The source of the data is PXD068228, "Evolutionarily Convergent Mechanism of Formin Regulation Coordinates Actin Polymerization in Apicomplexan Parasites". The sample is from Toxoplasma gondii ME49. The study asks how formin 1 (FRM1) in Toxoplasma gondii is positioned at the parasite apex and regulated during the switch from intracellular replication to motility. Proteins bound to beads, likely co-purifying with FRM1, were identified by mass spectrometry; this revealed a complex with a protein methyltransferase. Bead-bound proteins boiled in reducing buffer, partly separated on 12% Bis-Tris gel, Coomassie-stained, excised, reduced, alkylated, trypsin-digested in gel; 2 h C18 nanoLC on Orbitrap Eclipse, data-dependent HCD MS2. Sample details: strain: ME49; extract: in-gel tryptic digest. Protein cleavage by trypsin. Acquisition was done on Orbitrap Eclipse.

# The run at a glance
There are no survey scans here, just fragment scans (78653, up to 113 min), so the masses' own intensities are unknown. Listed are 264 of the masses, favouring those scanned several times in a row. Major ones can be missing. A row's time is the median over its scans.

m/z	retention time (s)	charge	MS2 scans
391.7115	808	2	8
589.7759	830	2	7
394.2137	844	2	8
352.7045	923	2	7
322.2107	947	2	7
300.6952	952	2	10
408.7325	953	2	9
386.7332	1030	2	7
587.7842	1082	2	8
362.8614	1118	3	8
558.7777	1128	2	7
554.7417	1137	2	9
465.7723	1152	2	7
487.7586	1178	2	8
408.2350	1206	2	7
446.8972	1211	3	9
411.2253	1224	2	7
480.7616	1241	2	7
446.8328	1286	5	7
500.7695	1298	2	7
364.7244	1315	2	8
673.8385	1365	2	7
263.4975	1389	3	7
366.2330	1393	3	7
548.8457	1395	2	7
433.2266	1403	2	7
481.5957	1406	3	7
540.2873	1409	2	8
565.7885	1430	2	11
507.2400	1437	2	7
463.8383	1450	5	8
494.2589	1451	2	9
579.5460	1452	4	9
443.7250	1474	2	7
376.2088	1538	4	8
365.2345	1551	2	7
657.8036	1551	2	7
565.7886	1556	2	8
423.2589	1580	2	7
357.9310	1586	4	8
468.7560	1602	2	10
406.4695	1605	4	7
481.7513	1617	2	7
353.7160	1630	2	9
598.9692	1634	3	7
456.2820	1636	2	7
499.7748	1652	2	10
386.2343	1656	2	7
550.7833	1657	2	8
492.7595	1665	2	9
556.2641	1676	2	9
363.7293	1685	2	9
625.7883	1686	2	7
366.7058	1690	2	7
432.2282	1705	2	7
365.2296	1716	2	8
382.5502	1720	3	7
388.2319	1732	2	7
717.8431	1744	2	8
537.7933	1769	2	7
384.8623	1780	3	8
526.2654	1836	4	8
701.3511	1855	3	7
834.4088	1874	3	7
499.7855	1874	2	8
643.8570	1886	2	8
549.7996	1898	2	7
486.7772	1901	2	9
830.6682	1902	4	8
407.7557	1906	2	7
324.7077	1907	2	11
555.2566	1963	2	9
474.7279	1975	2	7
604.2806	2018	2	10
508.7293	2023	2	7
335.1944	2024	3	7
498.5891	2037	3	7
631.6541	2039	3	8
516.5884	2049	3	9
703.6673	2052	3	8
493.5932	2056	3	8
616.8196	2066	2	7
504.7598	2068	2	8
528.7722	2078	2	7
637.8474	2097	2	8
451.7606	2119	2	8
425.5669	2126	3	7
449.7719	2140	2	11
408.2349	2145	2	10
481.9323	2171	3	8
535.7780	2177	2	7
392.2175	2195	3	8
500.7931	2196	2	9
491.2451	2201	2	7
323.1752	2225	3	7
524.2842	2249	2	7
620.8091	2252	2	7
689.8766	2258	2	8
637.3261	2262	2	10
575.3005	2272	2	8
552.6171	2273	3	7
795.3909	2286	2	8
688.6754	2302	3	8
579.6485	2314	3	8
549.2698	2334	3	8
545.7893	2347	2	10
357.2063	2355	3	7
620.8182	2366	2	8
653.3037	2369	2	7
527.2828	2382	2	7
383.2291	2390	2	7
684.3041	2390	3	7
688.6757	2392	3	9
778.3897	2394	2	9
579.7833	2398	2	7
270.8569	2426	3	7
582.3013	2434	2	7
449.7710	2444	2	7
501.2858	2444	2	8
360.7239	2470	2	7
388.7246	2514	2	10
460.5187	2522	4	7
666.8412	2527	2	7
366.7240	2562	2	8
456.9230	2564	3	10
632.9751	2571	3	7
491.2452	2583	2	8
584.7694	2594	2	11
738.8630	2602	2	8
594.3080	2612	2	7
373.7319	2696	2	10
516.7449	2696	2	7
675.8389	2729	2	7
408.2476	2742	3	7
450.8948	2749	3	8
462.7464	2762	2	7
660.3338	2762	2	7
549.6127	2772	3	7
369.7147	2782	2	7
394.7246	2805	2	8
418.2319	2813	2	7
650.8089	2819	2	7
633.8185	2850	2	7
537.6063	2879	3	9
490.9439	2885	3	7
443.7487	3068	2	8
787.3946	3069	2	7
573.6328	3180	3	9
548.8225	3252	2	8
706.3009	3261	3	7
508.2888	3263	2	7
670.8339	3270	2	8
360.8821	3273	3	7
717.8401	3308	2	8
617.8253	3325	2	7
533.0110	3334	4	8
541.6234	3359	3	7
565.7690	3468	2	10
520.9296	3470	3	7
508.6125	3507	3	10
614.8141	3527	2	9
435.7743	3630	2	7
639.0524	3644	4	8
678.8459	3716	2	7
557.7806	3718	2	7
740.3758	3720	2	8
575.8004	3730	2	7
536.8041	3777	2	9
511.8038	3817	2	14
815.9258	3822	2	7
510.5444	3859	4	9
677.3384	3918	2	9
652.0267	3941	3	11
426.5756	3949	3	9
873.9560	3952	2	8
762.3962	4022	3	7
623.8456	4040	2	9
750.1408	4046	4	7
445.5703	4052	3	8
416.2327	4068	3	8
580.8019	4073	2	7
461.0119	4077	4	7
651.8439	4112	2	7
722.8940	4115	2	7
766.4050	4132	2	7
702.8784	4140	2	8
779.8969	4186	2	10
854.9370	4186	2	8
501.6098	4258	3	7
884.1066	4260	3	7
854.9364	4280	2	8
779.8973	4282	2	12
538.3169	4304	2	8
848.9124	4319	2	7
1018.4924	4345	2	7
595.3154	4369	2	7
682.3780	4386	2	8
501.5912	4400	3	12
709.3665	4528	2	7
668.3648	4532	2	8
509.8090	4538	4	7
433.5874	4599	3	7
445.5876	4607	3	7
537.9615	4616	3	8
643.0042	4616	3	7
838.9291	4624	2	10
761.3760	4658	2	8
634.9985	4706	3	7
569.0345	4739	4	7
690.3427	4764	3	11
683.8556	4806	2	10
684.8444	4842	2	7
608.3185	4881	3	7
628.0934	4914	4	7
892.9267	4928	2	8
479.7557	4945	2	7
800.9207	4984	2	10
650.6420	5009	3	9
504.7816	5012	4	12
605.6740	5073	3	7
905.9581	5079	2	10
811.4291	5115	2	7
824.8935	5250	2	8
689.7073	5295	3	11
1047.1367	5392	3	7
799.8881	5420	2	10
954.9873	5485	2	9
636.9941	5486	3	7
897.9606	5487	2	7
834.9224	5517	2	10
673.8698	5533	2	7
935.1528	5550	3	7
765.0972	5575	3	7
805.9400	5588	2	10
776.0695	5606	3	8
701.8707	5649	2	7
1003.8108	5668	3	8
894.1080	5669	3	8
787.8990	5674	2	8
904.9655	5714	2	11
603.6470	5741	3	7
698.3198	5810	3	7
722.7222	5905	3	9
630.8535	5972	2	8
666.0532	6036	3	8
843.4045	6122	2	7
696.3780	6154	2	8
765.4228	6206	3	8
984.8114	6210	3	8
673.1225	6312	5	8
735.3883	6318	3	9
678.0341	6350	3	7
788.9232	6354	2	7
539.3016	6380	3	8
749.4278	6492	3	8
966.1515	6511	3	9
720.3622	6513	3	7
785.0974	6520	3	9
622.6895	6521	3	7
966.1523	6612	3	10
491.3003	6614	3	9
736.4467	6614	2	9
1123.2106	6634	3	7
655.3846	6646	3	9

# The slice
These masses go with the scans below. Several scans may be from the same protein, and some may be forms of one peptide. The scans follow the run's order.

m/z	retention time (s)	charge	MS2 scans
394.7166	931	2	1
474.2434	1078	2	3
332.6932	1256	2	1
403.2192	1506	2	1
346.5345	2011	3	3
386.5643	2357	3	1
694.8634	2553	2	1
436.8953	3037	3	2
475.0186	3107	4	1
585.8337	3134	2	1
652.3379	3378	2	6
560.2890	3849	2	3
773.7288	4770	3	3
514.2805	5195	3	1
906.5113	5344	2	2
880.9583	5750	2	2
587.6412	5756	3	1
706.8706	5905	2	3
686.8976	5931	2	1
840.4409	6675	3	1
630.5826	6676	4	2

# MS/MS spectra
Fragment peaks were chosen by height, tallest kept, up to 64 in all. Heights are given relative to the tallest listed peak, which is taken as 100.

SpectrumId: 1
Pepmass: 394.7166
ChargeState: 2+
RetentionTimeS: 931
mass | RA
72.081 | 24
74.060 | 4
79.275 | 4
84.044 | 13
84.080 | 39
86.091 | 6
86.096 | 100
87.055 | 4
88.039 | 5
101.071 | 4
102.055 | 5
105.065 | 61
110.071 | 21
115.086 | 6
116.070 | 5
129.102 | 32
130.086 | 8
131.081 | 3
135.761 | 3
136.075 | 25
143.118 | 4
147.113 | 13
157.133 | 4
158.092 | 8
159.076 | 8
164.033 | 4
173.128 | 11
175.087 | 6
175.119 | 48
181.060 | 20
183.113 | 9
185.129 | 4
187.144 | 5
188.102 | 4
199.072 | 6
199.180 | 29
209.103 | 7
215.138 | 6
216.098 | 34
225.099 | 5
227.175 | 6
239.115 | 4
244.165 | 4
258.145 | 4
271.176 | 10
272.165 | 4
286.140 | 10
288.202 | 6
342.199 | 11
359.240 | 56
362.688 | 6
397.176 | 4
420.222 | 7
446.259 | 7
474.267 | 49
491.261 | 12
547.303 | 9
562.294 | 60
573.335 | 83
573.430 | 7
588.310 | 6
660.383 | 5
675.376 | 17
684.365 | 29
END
Marked peaks: 175.119 (y1 +R), 288.202 (y2 +I), 359.240 (y3 +A), 474.267 (y4 +D), 573.335 (y5 +V), 216.098 (b2 +SQ), 158.092 (y1-NH3), 271.176 (y2-NH3), 684.365 (y6-NH3), 342.199 (y6-H2O^2+), 199.072 (b2-NH3), 188.102 (a2), 157.133 (int. AI-CO), 185.129 (int. AI), 286.140 (int. VDA), 72.081 (immonium V), 84.044 (immonium Q-NH3), 86.096 (immonium L/I), 88.039 (immonium D), 101.071 (immonium Q)
Candidate sequences:
1. SQVDAIR, very strong, 99%
From: ClpB, putative (TGME49_275690, S8FDW1)
Likely co-fragmented peptide: LLAASSAR, charge 2, m/z 394.73; its peaks: 227.175 (b2), 420.222 (y4), 491.261 (y5), 562.294 (y6), 675.376 (y7)

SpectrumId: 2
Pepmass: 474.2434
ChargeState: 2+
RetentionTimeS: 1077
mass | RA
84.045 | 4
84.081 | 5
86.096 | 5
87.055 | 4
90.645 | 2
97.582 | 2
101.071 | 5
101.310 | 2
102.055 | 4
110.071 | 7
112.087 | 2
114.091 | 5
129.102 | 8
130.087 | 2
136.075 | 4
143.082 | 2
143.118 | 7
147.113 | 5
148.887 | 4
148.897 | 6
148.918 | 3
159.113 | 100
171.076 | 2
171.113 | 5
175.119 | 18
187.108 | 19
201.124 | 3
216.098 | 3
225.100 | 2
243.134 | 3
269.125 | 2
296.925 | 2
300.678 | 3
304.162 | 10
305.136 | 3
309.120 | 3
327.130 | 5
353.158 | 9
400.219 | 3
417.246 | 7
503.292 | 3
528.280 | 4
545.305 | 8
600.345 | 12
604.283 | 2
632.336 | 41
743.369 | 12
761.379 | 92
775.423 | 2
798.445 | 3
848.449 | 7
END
Marked peaks: 175.119 (y1 +R), 304.162 (y2 +E), 417.246 (y3 +I), 545.305 (y4 +Q), 632.336 (y5 +S), 761.379 (y6 +E), 187.108 (b2 +SV), 400.219 (y3-NH3), 528.280 (y4-NH3), 743.369 (y6-H2O), 159.113 (a2), 216.098 (int. SQ), 243.134 (int. IE), 84.045 (immonium E-H2O), 86.096 (immonium L/I), 101.071 (immonium Q), 102.055 (immonium E), 112.087 (immonium R-NH3)
Candidate sequences:
1. SVESQIER, very strong, 99%
From: ClpB, putative (TGME49_275690, S8FDW1)

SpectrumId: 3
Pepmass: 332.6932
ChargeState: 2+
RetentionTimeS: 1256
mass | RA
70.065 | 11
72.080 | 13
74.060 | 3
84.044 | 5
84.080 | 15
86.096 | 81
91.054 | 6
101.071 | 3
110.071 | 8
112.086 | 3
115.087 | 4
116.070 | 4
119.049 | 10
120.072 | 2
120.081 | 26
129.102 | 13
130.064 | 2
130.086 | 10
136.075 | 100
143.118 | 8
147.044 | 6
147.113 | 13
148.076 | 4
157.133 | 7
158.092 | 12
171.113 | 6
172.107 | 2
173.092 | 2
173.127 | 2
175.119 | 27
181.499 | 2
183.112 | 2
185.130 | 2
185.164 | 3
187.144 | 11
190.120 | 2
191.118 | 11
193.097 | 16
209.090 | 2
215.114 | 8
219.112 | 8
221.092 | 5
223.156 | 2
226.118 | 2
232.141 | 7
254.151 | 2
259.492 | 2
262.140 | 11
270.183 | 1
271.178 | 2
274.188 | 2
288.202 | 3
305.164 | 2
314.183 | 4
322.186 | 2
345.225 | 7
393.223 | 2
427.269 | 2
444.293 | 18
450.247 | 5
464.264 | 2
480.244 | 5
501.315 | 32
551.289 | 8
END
Marked peaks: none made
Candidate sequences: unidentified

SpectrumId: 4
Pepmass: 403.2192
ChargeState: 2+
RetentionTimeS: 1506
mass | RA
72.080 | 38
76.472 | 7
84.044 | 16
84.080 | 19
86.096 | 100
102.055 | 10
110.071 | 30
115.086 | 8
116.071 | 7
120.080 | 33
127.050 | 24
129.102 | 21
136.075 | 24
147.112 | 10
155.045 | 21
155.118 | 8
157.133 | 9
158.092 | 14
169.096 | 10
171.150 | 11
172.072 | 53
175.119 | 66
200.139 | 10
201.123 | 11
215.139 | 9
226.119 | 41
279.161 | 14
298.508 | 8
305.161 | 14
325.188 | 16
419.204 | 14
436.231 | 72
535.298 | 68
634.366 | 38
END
Marked peaks: 175.119 (y1 +R), 436.231 (y3 +NF), 535.298 (y4 +V), 634.366 (y5 +V), 172.072 (b2 +GN), 158.092 (y1-NH3), 305.161 (y2-NH3), 419.204 (y3-NH3), 155.045 (b2-NH3), 72.080 (immonium V), 120.080 (immonium F)
Candidate sequences:
1. GNVVNFR, very strong, 99%
From: ClpB, putative (TGME49_275690, S8FDW1)

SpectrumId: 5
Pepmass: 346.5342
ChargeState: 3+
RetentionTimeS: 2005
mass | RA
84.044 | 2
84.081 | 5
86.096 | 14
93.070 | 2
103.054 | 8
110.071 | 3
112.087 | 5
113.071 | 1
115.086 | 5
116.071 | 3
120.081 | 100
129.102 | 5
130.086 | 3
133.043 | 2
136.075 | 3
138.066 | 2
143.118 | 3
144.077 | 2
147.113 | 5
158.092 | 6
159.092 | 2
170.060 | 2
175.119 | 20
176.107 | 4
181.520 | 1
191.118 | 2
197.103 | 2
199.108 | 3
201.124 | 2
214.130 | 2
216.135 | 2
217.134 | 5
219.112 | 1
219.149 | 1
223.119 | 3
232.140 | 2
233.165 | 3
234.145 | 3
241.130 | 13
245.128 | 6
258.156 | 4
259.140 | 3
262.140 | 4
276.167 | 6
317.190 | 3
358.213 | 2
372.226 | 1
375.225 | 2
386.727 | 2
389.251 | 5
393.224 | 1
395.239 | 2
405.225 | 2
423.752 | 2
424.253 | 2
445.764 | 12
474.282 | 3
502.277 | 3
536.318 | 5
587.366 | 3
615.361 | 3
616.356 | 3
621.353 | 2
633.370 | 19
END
Marked peaks: 175.119 (y1 +R), 276.167 (y2 +T), 389.251 (y3 +L), 536.318 (y4 +F), 633.370 (y5 +P), 317.190 (y5^2+), 395.239 (y6^2+ +R), 445.764 (y7^2+ +T), 405.225 (b3 +FTR), 502.277 (b4 +P), 158.092 (y1-NH3), 258.156 (y2-H2O), 259.140 (y2-NH3), 372.226 (y3-NH3), 615.361 (y5-H2O), 386.727 (y6-NH3^2+), 474.282 (a4), 217.134 (int. PF-CO), 245.128 (int. PF), 358.213 (int. PFL), 86.096 (immonium L/I), 112.087 (immonium R-NH3), 120.081 (immonium F)
Candidate sequences:
1. FTRPFLTR, very strong, 99%
From: ClpB, putative (TGME49_275690, S8FDW1)

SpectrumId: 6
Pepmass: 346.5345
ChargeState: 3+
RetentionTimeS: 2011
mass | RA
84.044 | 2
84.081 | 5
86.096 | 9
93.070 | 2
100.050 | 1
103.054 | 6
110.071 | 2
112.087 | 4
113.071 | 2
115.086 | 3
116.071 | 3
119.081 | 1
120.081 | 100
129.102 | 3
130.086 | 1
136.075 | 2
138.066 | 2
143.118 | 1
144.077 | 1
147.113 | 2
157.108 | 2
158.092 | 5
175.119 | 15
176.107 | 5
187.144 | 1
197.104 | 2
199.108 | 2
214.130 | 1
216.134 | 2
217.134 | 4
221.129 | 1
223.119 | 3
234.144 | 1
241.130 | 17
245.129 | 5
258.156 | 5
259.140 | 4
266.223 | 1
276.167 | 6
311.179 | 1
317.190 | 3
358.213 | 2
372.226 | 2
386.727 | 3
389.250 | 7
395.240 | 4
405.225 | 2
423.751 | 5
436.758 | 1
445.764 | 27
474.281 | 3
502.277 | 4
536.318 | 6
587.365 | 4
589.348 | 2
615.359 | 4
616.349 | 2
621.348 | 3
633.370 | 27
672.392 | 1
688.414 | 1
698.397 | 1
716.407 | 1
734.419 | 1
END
Same precursor as scan 5 and at about the same time. Shared peaks include scan 5's y1, y2, y3, y4, y5, y5^2+, y6^2+ and y7^2+.
Marked peaks: 175.119 (y1 +R), 276.167 (y2 +T), 389.250 (y3 +L), 536.318 (y4 +F), 633.370 (y5 +P), 317.190 (y5^2+), 395.240 (y6^2+ +R), 445.764 (y7^2+ +T), 405.225 (b3 +FTR), 502.277 (b4 +P), 157.108 (y1-H2O), 158.092 (y1-NH3), 258.156 (y2-H2O), 259.140 (y2-NH3), 372.226 (y3-NH3), 615.359 (y5-H2O), 616.349 (y5-NH3), 386.727 (y6-NH3^2+), 436.758 (y7-H2O^2+), 221.129 (a2), 474.281 (a4), 217.134 (int. PF-CO), 245.129 (int. PF), 358.213 (int. PFL), 86.096 (immonium L/I), 112.087 (immonium R-NH3), 120.081 (immonium F)
Candidate sequences:
1. FTRPFLTR, very strong, 99%
From: ClpB, putative (TGME49_275690, S8FDW1)

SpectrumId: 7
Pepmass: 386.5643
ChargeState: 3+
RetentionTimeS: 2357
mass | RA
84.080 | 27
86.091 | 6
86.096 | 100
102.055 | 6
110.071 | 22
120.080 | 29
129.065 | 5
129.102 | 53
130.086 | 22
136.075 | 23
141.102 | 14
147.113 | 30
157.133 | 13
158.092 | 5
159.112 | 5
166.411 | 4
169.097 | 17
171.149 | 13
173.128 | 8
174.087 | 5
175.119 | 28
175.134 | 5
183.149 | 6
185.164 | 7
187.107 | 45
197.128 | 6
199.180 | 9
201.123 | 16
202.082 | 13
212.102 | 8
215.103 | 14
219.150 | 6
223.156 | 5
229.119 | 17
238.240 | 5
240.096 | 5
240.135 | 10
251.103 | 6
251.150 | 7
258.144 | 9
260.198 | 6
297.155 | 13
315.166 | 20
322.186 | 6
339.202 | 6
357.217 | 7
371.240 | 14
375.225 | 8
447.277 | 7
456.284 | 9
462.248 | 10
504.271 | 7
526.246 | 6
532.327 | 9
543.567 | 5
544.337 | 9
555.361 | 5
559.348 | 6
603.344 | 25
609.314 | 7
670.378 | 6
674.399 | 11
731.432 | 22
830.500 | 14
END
Marked peaks: 147.113 (y1 +K), 375.225 (y3 +VE), 504.271 (y4 +E), 731.432 (y6 +KV), 830.500 (y7 +V), 229.119 (b2 +ID), 129.102 (y1-H2O), 130.086 (y1-NH3), 258.144 (y2-H2O), 357.217 (y3-H2O), 456.284 (y8-H2O^2+), 201.123 (a2), 84.080 (immonium K-NH3), 86.096 (immonium L/I), 102.055 (immonium E)
Candidate sequences:
1. IDVVKVEVEK, very strong, 99%
From: ClpB, putative (TGME49_275690, S8FDW1)

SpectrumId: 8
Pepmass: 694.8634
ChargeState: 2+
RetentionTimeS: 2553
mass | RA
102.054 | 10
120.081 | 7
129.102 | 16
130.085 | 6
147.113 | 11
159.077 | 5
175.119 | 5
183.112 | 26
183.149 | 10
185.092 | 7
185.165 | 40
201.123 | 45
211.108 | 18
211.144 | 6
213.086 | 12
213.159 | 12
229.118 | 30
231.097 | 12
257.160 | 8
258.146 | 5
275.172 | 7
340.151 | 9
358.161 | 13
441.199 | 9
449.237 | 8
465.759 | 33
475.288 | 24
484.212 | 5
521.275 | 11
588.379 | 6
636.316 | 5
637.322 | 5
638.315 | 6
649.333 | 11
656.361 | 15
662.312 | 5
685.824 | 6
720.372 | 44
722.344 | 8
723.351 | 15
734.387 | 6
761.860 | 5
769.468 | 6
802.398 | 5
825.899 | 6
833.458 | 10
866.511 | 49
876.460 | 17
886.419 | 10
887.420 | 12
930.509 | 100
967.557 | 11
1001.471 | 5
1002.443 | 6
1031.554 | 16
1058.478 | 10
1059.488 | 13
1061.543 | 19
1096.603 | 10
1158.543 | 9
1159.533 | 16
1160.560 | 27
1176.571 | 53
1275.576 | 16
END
Marked peaks: 147.113 (y1 +K), 521.275 (y4 +NM[+15.9949]L), 649.333 (y5 +Q), 720.372 (y6 +A), 833.458 (y7 +I), 930.509 (y8 +P), 465.759 (y8^2+), 1031.554 (y9 +T), 229.118 (b2 +EV), 358.161 (b3 +E), 129.102 (y1-H2O), 130.085 (y1-NH3), 866.511 (y8-CH4SO), 967.557 (y9-CH4SO), 1096.603 (y10-CH4SO), 211.108 (b2-H2O), 340.151 (b3-H2O), 441.199 (b4-H2O), 102.054 (a1), 201.123 (a2)
Candidate sequences:
1. EVETPIAQNM[+15.9949]LK, strong, 90%
From: ClpB, putative (TGME49_275690, S8FDW1)

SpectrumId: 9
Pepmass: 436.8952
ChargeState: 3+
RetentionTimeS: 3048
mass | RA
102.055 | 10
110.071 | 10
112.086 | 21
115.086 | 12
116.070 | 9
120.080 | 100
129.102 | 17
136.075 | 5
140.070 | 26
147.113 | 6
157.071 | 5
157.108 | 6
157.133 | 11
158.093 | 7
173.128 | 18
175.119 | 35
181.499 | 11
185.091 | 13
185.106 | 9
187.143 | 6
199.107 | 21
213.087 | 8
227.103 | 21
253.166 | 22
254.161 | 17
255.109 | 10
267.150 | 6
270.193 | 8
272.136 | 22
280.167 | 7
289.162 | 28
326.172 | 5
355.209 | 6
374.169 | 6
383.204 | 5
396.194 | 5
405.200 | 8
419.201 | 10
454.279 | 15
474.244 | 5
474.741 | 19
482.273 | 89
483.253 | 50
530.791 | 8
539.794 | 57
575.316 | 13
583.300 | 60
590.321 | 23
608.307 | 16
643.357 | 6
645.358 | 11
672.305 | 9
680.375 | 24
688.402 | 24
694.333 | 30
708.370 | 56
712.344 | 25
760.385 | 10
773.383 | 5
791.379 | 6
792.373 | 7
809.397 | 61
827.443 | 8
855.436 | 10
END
Marked peaks: 175.119 (y1 +R), 289.162 (y2 +N), 583.300 (y4 +FF), 712.344 (y5 +E), 809.397 (y6 +P), 405.200 (y6^2+), 483.253 (y7^2+ +R), 539.794 (y8^2+ +L), 590.321 (y9^2+ +T), 157.108 (y1-H2O), 158.093 (y1-NH3), 272.136 (y2-NH3), 419.201 (y3-NH3), 694.333 (y5-H2O), 791.379 (y6-H2O), 792.373 (y6-NH3), 396.194 (y6-H2O^2+), 474.244 (y7-H2O^2+), 474.741 (y7-NH3^2+), 530.791 (y8-H2O^2+), 213.087 (b2-H2O), 326.172 (b3-H2O), 482.273 (b4-H2O), 708.370 (b6-H2O), 855.436 (b7-H2O), 102.055 (a1), 199.107 (int. PE-CO), 227.103 (int. PE), 254.161 (int. RP), 270.193 (int. LR), 374.169 (int. PEF), 383.204 (int. RPE), 112.086 (immonium R-NH3), 120.080 (immonium F)
Candidate sequences:
1. ETLRPEFFNR, very strong, 99%
From: ClpB, putative (TGME49_275690, S8FDW1)

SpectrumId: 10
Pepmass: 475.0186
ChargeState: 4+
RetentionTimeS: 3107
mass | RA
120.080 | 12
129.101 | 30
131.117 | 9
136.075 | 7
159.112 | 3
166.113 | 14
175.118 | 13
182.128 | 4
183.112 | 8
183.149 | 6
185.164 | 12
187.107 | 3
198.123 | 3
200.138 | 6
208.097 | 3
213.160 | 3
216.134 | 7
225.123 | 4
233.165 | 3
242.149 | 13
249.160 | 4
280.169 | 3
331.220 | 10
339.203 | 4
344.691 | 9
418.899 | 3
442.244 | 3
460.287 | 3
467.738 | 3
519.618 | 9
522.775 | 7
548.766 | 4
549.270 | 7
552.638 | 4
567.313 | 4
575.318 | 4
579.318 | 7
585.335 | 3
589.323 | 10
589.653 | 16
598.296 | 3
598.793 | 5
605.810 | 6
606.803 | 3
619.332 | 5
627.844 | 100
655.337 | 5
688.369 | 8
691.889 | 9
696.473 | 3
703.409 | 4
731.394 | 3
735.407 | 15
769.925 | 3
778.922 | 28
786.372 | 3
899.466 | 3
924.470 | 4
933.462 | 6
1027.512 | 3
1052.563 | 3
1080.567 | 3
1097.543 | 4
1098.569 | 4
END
Marked peaks: 175.118 (y1 +R), 331.220 (y2 +R), 166.113 (y2^2+), 280.169 (y4^2+ +ID), 688.369 (y5 +E), 344.691 (y5^2+), 522.775 (y8^2+ +QLD), 579.318 (y9^2+ +I), 627.844 (y10^2+ +P), 418.899 (y10^3+), 691.889 (y11^2+ +K), 735.407 (y12^2+ +S), 778.922 (y13^2+ +S), 519.618 (y13^3+), 552.638 (y14^3+ +V), 242.149 (b2 +IQ), 786.372 (y6-NH3), 899.466 (y7-NH3), 1027.512 (y8-NH3), 619.332 (y10-NH3^2+), 769.925 (y13-H2O^2+), 225.123 (b2-NH3), 159.112 (int. VS-CO), 187.107 (int. VS), 198.123 (int. SK-H2O), 216.134 (int. SK), 339.203 (int. PIQ), 567.313 (int. PIQLD)
Candidate sequences:
1. IQVSSKPIQLDEIDRR, very strong, 99%
From: ClpB, putative (TGME49_275690, S8FDW1)
Likely co-fragmented peptide: LVLYDDKDTALR, charge 3, m/z 474.59; its peaks: 213.160 (b2), 460.287 (y4), 575.318 (y5), 703.409 (y6), 933.462 (y8)

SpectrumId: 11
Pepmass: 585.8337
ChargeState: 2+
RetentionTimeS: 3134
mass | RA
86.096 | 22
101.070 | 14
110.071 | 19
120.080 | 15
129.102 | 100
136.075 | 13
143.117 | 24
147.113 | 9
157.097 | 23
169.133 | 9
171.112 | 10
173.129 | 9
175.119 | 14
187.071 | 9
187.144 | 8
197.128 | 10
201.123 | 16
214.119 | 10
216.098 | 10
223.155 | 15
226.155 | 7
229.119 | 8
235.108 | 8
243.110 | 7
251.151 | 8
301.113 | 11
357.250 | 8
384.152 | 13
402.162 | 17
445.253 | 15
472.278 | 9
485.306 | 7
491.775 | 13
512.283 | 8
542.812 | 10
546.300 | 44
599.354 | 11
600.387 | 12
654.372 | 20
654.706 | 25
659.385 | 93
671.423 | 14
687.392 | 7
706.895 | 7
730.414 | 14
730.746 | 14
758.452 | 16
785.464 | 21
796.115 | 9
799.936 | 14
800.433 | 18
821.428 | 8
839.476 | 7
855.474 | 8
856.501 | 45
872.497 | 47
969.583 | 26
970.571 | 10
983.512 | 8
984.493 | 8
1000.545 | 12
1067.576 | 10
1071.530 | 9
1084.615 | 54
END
Marked peaks: 175.119 (y1 +R), 445.253 (y4 +AAQ), 546.300 (y5 +T), 659.385 (y6 +L), 758.452 (y7 +V), 872.497 (y8 +N), 1000.545 (y9 +Q), 171.112 (b2 +GL), 512.283 (b5 +QNV), 855.474 (y8-NH3), 491.775 (y9-H2O^2+), 143.117 (a2), 86.096 (immonium L/I), 101.070 (immonium Q)
Candidate sequences:
1. GLQNVLTAAQR, very strong, 99%
From: ClpB, putative (TGME49_275690, S8FDW1)

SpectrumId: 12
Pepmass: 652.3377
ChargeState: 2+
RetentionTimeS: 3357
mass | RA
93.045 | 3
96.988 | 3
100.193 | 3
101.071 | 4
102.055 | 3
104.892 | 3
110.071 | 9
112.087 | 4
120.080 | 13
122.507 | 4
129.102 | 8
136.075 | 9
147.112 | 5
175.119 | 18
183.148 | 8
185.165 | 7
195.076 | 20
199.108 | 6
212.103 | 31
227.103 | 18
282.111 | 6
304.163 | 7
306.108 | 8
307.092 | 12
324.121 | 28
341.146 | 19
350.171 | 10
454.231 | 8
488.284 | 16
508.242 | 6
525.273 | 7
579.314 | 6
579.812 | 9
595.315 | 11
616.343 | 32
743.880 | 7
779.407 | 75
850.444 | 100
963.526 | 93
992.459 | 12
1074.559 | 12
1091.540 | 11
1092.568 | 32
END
Marked peaks: 175.119 (y1 +R), 304.163 (y2 +E), 488.284 (y4 +AL), 616.343 (y5 +Q), 779.407 (y6 +Y), 850.444 (y7 +A), 963.526 (y8 +L), 1092.568 (y9 +E), 595.315 (y10^2+ +P), 212.103 (b2 +NP), 341.146 (b3 +E), 454.231 (b4 +L), 525.273 (b5 +A), 1074.559 (y9-H2O), 195.076 (b2-NH3), 324.121 (b3-NH3), 508.242 (b5-NH3), 199.108 (int. PE-CO), 227.103 (int. PE), 101.071 (immonium Q), 102.055 (immonium E), 112.087 (immonium R-NH3), 136.075 (immonium Y)
Candidate sequences:
1. NPELAYQALER, very strong, 99%
From: ClpB, putative (TGME49_275690, S8FDW1)

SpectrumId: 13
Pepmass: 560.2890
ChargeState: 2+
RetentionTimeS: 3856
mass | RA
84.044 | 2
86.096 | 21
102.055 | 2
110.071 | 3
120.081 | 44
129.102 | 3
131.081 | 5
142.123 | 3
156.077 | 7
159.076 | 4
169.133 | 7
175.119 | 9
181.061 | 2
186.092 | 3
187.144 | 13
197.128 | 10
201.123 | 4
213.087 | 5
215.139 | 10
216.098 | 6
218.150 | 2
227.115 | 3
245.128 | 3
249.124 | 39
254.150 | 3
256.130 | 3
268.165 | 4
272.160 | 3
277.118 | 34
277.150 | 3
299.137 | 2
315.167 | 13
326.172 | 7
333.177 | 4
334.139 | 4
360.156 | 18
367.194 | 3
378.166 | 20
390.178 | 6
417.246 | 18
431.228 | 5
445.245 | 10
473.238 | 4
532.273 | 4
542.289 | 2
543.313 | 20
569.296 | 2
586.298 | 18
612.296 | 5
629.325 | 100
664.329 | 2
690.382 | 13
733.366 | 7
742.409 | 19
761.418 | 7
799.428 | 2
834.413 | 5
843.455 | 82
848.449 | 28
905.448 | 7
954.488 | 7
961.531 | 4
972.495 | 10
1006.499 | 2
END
Marked peaks: 175.119 (y1 +R), 417.246 (y3 +LE), 532.273 (y4 +D), 629.325 (y5 +P), 315.167 (y5^2+), 742.409 (y6 +L), 843.455 (y7 +T), 972.495 (y8 +E), 277.118 (b2 +FE), 378.166 (b3 +T), 612.296 (y5-NH3), 954.488 (y8-H2O), 360.156 (b3-H2O), 473.238 (b4-H2O), 249.124 (a2), 187.144 (int. TL-CO), 197.128 (int. TL-H2O), 213.087 (int. PD), 215.139 (int. TL), 326.172 (int. LPD), 84.044 (immonium E-H2O), 86.096 (immonium L/I), 102.055 (immonium E), 120.081 (immonium F)
Candidate sequences:
1. FETLPDLER, very strong, 99%
From: ClpB, putative (TGME49_275690, S8FDW1)

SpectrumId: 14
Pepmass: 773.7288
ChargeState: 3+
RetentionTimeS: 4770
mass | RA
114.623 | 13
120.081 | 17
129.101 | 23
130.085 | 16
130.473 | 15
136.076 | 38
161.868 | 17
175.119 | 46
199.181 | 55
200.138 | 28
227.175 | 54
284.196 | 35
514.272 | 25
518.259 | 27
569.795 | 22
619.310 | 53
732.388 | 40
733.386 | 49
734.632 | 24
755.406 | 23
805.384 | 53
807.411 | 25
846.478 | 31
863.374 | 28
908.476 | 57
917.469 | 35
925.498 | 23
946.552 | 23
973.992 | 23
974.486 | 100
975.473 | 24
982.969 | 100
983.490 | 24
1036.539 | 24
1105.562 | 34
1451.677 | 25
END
Marked peaks: 175.119 (y1 +R), 518.259 (y4 +DEV), 619.310 (y5 +T), 732.388 (y6 +L), 917.469 (y8 +GQ), 974.486 (y9 +G), 1451.677 (y13), 982.969 (y18^2+), 227.175 (b2 +LL), 284.196 (b3 +G), 199.181 (a2), 136.076 (immonium Y)
Candidate sequences:
1. LLGAPPGYVGYEQGGQLTDEVR, very strong, 99%
From: ClpB, putative (TGME49_275690, S8FDW1)

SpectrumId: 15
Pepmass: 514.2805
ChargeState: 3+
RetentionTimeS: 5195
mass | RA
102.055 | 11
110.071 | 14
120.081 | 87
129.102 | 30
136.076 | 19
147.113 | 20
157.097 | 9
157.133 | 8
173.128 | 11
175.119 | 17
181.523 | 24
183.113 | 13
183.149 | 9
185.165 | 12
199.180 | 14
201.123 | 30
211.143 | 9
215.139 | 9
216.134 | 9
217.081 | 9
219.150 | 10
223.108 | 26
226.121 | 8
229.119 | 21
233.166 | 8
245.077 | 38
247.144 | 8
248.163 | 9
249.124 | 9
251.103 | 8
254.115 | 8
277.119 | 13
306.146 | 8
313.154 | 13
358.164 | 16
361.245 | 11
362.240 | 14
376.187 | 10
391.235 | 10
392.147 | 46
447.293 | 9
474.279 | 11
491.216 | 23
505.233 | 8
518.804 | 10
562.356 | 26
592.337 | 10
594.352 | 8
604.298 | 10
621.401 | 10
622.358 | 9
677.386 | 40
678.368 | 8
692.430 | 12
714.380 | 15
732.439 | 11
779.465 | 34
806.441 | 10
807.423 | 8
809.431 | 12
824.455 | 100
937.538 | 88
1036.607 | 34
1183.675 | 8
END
Marked peaks: 147.113 (y1 +K), 362.240 (y3 +SK), 562.356 (y5 +SL), 677.386 (y6 +D), 824.455 (y7 +F), 937.538 (y8 +I), 1036.607 (y9 +V), 518.804 (y9^2+), 1183.675 (y10 +F), 592.337 (y10^2+), 714.380 (y12^2+ +DE), 229.119 (b2 +ID), 358.164 (b3 +E), 505.233 (b4 +F), 604.298 (b5 +V), 129.102 (y1-H2O), 806.441 (y7-H2O), 807.423 (y7-NH3), 201.123 (a2), 216.134 (int. SK), 217.081 (int. DE-CO), 219.150 (int. FV-CO), 245.077 (int. DE), 247.144 (int. FV), 249.124 (int. EF-CO), 277.119 (int. EF), 376.187 (int. EFV), 392.147 (int. DEF), 491.216 (int. DEFV), 102.055 (immonium E), 120.081 (immonium F)
Candidate sequences:
1. IDEFVIFDSLSKK, very strong, 99%
From: ClpB, putative (TGME49_275690, S8FDW1)

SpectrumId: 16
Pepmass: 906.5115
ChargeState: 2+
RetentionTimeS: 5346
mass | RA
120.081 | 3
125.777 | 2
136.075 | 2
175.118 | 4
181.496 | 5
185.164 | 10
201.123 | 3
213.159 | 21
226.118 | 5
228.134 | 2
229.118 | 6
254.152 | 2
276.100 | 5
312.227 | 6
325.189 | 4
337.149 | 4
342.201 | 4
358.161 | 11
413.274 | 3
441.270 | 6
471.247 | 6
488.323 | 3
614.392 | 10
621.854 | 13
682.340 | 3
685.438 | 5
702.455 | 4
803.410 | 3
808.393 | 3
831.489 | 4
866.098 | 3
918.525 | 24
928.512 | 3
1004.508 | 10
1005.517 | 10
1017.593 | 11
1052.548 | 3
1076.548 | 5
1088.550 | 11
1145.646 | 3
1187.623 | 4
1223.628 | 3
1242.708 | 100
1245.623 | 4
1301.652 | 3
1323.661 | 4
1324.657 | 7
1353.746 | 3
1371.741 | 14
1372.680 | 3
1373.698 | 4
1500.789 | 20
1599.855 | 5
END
Marked peaks: 175.118 (y1 +R), 488.323 (y4 +SIL), 702.455 (y6 +TI), 831.489 (y7 +E), 918.525 (y8 +S), 1017.593 (y9 +V), 1145.646 (y10 +Q), 1242.708 (y11 +P), 621.854 (y11^2+), 1371.741 (y12 +E), 1500.789 (y13 +E), 1599.855 (y14 +V), 213.159 (b2 +VL), 312.227 (b3 +V), 441.270 (b4 +E), 1353.746 (y12-H2O), 185.164 (a2), 413.274 (a4), 201.123 (int. IS), 226.118 (int. PQ), 228.134 (int. QV), 229.118 (int. VE), 325.189 (int. PQV), 342.201 (int. LVE), 358.161 (int. VEE), 471.247 (int. LVEE)
Candidate sequences:
1. VLVEEPQVSETISILR, very strong, 99%
From: ClpB, putative (TGME49_275690, S8FDW1)

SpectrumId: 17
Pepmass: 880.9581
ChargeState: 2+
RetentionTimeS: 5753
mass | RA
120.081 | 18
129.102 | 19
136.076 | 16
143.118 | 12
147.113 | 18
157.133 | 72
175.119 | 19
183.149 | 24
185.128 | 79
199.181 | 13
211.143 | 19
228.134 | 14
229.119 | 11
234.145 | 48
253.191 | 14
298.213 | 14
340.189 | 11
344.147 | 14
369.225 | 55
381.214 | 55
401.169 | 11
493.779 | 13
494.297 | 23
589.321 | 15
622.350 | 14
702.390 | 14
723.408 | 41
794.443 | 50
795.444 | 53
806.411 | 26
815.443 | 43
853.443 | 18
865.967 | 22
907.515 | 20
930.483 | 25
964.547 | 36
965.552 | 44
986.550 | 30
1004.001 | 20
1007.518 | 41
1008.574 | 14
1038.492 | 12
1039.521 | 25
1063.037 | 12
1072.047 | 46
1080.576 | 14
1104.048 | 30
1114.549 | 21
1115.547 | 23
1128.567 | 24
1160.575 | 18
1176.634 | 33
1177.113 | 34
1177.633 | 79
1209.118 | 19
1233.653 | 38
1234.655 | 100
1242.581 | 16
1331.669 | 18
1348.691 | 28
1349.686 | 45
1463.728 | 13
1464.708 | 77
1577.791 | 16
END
Marked peaks: 147.113 (y1 +K), 234.145 (y2 +S), 381.214 (y3 +F), 494.297 (y4 +I), 622.350 (y5 +Q), 723.408 (y6 +T), 794.443 (y7 +A), 907.515 (y8 +L), 964.547 (y9 +G), 1176.634 (y11 +PD), 1233.653 (y12 +G), 1348.691 (y13 +D), 1463.728 (y14 +D), 185.128 (b2 +AL), 298.213 (b3 +L), 1038.492 (b11), 129.102 (y1-H2O), 1331.669 (y13-NH3), 157.133 (a2), 344.147 (int. LDD), 401.169 (int. LDDG), 120.081 (immonium F), 965.552 (y9 M+1), 1349.686 (y13 M+1)
Candidate sequences:
1. ALLDDGPDGLATQIFSK, very strong, 99%
From: ClpB, putative (TGME49_275690, S8FDW1)

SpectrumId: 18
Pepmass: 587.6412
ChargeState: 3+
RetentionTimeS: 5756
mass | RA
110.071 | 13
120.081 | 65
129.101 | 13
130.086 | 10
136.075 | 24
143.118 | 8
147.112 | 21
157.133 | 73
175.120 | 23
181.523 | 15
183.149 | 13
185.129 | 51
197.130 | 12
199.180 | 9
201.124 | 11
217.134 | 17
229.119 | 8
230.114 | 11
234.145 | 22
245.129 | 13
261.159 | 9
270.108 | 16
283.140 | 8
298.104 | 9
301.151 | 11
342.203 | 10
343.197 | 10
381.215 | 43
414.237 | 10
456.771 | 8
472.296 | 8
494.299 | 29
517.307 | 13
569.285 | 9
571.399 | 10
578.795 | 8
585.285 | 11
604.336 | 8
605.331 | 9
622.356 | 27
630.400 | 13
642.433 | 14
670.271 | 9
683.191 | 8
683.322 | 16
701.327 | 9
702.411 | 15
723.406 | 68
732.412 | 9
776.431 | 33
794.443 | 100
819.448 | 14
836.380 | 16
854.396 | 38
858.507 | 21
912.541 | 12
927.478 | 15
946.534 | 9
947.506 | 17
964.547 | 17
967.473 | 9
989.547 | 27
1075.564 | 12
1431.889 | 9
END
Same neutral mass as scan 17, in a different charge state and at about the same time. The peaks in common include scan 17's y1, y2, y3, y4, y5, y6, y7 and y9.
Marked peaks: 147.112 (y1 +K), 234.145 (y2 +S), 381.215 (y3 +F), 494.299 (y4 +I), 622.356 (y5 +Q), 723.406 (y6 +T), 794.443 (y7 +A), 964.547 (y9 +GL), 185.129 (b2 +AL), 585.285 (b6), 854.396 (b9 +PDG), 967.473 (b10 +L), 129.101 (y1-H2O), 130.086 (y1-NH3), 604.336 (y5-H2O), 605.331 (y5-NH3), 776.431 (y7-H2O), 946.534 (y9-H2O), 836.380 (b9-H2O), 157.133 (a2), 201.124 (int. LD-CO), 229.119 (int. LD), 230.114 (int. TQ), 261.159 (int. IF), 270.108 (int. DGP), 283.140 (int. ATQ-H2O), 301.151 (int. ATQ), 342.203 (int. LLD), 343.197 (int. TQI), 414.237 (int. LATQ), 120.081 (immonium F)
Candidate sequences:
1. ALLDDGPDGLATQIFSK, very strong, 99%
From: ClpB, putative (TGME49_275690, S8FDW1)

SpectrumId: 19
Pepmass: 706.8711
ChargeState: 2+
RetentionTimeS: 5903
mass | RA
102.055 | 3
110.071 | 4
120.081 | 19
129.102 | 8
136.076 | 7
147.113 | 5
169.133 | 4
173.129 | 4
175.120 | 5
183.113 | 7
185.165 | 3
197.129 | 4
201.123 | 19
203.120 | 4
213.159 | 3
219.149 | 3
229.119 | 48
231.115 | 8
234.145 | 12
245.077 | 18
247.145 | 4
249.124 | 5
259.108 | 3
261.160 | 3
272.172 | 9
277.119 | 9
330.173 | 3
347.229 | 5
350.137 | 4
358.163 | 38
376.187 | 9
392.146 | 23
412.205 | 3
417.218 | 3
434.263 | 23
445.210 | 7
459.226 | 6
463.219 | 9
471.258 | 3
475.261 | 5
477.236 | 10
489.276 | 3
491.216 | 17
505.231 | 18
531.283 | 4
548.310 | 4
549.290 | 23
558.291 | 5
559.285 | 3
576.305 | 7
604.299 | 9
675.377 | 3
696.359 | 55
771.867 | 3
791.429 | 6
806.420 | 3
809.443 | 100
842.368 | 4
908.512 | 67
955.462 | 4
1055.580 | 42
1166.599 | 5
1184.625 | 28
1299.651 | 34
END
Compared with scan 15, the neutral mass is about 128.09 Da lighter. The peaks in common include scan 15's b2, b3, b4, b5 and y1. Moved by the same mass: that scan's y3 to 234.145 (y2 here), y5 to 434.263 (y4 here), y6 to 549.290 (y5 here), y7 to 696.359 (y6 here), y8 to 809.443 (y7 here).
Marked peaks: 147.113 (y1 +K), 234.145 (y2 +S), 347.229 (y3 +L), 434.263 (y4 +S), 549.290 (y5 +D), 696.359 (y6 +F), 809.443 (y7 +I), 908.512 (y8 +V), 1055.580 (y9 +F), 1184.625 (y10 +E), 1299.651 (y11 +D), 229.119 (b2 +ID), 358.163 (b3 +E), 505.231 (b4 +F), 604.299 (b5 +V), 129.102 (y1-H2O), 531.283 (y5-H2O), 791.429 (y7-H2O), 201.123 (a2), 477.236 (a4), 576.305 (a5), 185.165 (int. VI-CO), 213.159 (int. VI), 219.149 (int. FV-CO), 245.077 (int. DE), 247.145 (int. FV), 249.124 (int. EF-CO), 259.108 (int. EF-H2O), 261.160 (int. IF), 277.119 (int. EF), 350.137 (int. FDS), 376.187 (int. EFV), 392.146 (int. DEF), 463.219 (int. IFDS), 489.276 (int. EFVI), 491.216 (int. DEFV), 102.055 (immonium E), 120.081 (immonium F)
Candidate sequences:
1. IDEFVIFDSLSK, very strong, 99%
From: ClpB, putative (TGME49_275690, S8FDW1)

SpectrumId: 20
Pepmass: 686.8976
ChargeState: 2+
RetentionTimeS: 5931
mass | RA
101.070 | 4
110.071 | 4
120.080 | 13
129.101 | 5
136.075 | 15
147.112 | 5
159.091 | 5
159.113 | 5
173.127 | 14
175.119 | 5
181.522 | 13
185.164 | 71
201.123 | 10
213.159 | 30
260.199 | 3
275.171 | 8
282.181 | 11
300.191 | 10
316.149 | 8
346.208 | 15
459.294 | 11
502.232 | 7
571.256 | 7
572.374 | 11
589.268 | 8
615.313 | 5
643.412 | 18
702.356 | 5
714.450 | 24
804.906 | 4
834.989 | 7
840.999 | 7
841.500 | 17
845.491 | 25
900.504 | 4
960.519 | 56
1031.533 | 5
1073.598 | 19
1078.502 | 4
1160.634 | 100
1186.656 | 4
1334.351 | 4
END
Marked peaks: 147.112 (y1 +K), 275.171 (y3 +GA), 346.208 (y4 +A), 459.294 (y5 +I), 572.374 (y6 +L), 643.412 (y7 +A), 714.450 (y8 +A), 845.491 (y9 +M), 960.519 (y10 +D), 1073.598 (y11 +L), 1160.634 (y12 +S), 213.159 (b2 +VI), 300.191 (b3 +S), 129.101 (y1-H2O), 201.123 (y2-NH3), 282.181 (b3-H2O), 185.164 (a2), 316.149 (int. SLD)
Candidate sequences:
1. VISLDMAALIAGAK, very strong, 99%
From: ClpB, putative (TGME49_275690, S8FDW1)

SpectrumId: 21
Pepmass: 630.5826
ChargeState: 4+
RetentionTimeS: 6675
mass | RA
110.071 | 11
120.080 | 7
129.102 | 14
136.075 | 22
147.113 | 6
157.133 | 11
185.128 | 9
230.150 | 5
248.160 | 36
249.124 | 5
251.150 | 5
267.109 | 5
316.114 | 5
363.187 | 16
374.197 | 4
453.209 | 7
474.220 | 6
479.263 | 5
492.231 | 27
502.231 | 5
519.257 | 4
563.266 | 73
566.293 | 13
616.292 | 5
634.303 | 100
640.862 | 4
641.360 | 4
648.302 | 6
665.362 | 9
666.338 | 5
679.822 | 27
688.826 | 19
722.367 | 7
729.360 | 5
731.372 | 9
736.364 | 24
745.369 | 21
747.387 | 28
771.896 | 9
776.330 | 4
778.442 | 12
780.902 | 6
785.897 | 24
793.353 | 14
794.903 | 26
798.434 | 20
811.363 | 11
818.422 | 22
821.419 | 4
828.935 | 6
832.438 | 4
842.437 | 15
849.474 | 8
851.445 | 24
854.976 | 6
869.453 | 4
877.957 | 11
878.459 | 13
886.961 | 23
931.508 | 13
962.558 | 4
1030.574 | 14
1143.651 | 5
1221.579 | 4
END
Marked peaks: 147.113 (y1 +K), 248.160 (y2 +T), 363.187 (y3 +D), 492.231 (y4 +E), 563.266 (y5 +A), 634.303 (y6 +A), 747.387 (y7 +L), 374.197 (y7^2+), 818.422 (y8 +A), 931.508 (y9 +L), 1030.574 (y10 +V), 1143.651 (y11 +L), 640.862 (y12^2+ +H), 798.434 (y15^2+ +SVE), 854.976 (y16^2+ +L), 648.302 (b5), 811.363 (b6 +Y), 688.826 (b11^2+), 745.369 (b12^2+ +L), 794.903 (b13^2+ +V), 851.445 (b14^2+ +L), 886.961 (b15^2+ +A), 129.102 (y1-H2O), 230.150 (y2-H2O), 474.220 (y4-H2O), 616.292 (y6-H2O), 502.231 (b4-H2O), 793.353 (b6-H2O), 1221.579 (b10-H2O), 679.822 (b11-H2O^2+), 736.364 (b12-H2O^2+), 785.897 (b13-H2O^2+), 842.437 (b14-H2O^2+), 877.957 (b15-H2O^2+), 249.124 (a2), 157.133 (int. LA-CO), 185.128 (int. LA), 251.150 (int. HL), 267.109 (int. EH), 316.114 (int. AED), 453.209 (int. SVEH), 479.263 (int. VEHL), 519.257 (int. FKDQ), 110.071 (immonium H), 120.080 (immonium F), 136.075 (immonium Y), 641.360 (y12^2+ M+1), 878.459 (b15-H2O^2+ M+1)
Candidate sequences:
1. EFKDQYLSVEHLVLALAAEDTK, very strong, 99%
From: ClpB, putative (TGME49_275690, S8FDW1)

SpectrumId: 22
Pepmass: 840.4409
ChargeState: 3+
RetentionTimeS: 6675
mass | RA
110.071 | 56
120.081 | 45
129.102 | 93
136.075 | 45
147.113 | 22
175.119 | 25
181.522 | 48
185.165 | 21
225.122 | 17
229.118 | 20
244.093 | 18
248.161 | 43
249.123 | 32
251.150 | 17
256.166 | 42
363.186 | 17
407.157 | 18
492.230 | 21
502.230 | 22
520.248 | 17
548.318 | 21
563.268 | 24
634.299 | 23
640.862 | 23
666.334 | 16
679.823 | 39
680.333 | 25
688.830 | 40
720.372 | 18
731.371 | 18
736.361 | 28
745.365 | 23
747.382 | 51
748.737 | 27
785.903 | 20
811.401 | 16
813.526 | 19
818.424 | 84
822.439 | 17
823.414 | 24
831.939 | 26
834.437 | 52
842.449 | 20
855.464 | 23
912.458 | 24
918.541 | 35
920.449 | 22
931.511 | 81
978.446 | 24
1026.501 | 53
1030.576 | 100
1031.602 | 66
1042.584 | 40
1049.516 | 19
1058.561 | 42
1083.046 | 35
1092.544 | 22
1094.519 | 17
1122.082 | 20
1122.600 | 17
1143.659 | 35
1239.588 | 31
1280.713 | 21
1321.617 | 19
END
The same neutral mass as scan 21, in a different charge state and at about the same time. The peaks in common include scan 21's y5, y6, y7, y8, y9, y10, y11 and y12^2+.
Marked peaks: 147.113 (y1 +K), 248.161 (y2 +T), 363.186 (y3 +D), 492.230 (y4 +E), 563.268 (y5 +A), 634.299 (y6 +A), 747.382 (y7 +L), 818.424 (y8 +A), 931.511 (y9 +L), 1030.576 (y10 +V), 1143.659 (y11 +L), 1280.713 (y12 +H), 640.862 (y12^2+), 1122.082 (y20^2+), 520.248 (b4), 1239.588 (b10), 688.830 (b11^2+ +H), 745.365 (b12^2+ +L), 129.102 (y1-H2O), 502.230 (b4-H2O), 1092.544 (b9-H2O), 679.823 (b11-H2O^2+), 736.361 (b12-H2O^2+), 785.903 (b13-H2O^2+), 842.449 (b14-H2O^2+), 249.123 (a2), 834.437 (p-H2O^3+), 229.118 (int. VE), 244.093 (int. DQ), 251.150 (int. HL), 256.166 (int. ALA), 407.157 (int. DQY), 110.071 (immonium H), 120.081 (immonium F), 136.075 (immonium Y)
Candidate sequences:
1. EFKDQYLSVEHLVLALAAEDTK, very strong, 99%
From: ClpB, putative (TGME49_275690, S8FDW1)

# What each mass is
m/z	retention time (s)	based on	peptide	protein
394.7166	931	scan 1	SQVDAIR	ClpB, putative (S8FDW1)
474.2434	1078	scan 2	SVESQIER	ClpB, putative (S8FDW1)
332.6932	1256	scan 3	unknown	-
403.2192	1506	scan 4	GNVVNFR	ClpB, putative (S8FDW1)
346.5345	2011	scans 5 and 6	FTRPFLTR	ClpB, putative (S8FDW1)
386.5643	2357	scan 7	IDVVKVEVEK	ClpB, putative (S8FDW1)
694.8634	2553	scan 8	EVETPIAQNM[+15.9949]LK	ClpB, putative (S8FDW1)
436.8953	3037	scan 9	ETLRPEFFNR	ClpB, putative (S8FDW1)
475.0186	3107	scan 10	IQVSSKPIQLDEIDRR	ClpB, putative (S8FDW1)
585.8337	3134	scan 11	GLQNVLTAAQR	ClpB, putative (S8FDW1)
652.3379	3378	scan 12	NPELAYQALER	ClpB, putative (S8FDW1)
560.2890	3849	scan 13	FETLPDLER	ClpB, putative (S8FDW1)
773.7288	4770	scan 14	LLGAPPGYVGYEQGGQLTDEVR	ClpB, putative (S8FDW1)
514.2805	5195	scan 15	IDEFVIFDSLSKK	ClpB, putative (S8FDW1)
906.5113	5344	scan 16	VLVEEPQVSETISILR	ClpB, putative (S8FDW1)
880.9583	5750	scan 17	ALLDDGPDGLATQIFSK	ClpB, putative (S8FDW1)
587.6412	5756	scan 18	ALLDDGPDGLATQIFSK	ClpB, putative (S8FDW1)
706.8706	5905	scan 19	IDEFVIFDSLSK	ClpB, putative (S8FDW1)
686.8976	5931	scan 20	VISLDMAALIAGAK	ClpB, putative (S8FDW1)
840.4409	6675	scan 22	EFKDQYLSVEHLVLALAAEDTK	ClpB, putative (S8FDW1)
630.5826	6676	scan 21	EFKDQYLSVEHLVLALAAEDTK	ClpB, putative (S8FDW1)

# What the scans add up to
- Scans 1, 2, 4, 5, 6, 7, 8, 9, 10, 11, 12, 13, 14, 15, 16, 17, 18, 19, 20, 21 and 22: 18 peptides of ClpB, putative (TGME49_275690, S8FDW1). These scans cover residues 181-197, 232-242, 246-275, 300-310, 384-397, 485-500, 552-567, 597-604, 621-627, 633-642, 657-665, 804-825, 862-868, 906-928 and 983-994 of its 1022 residues.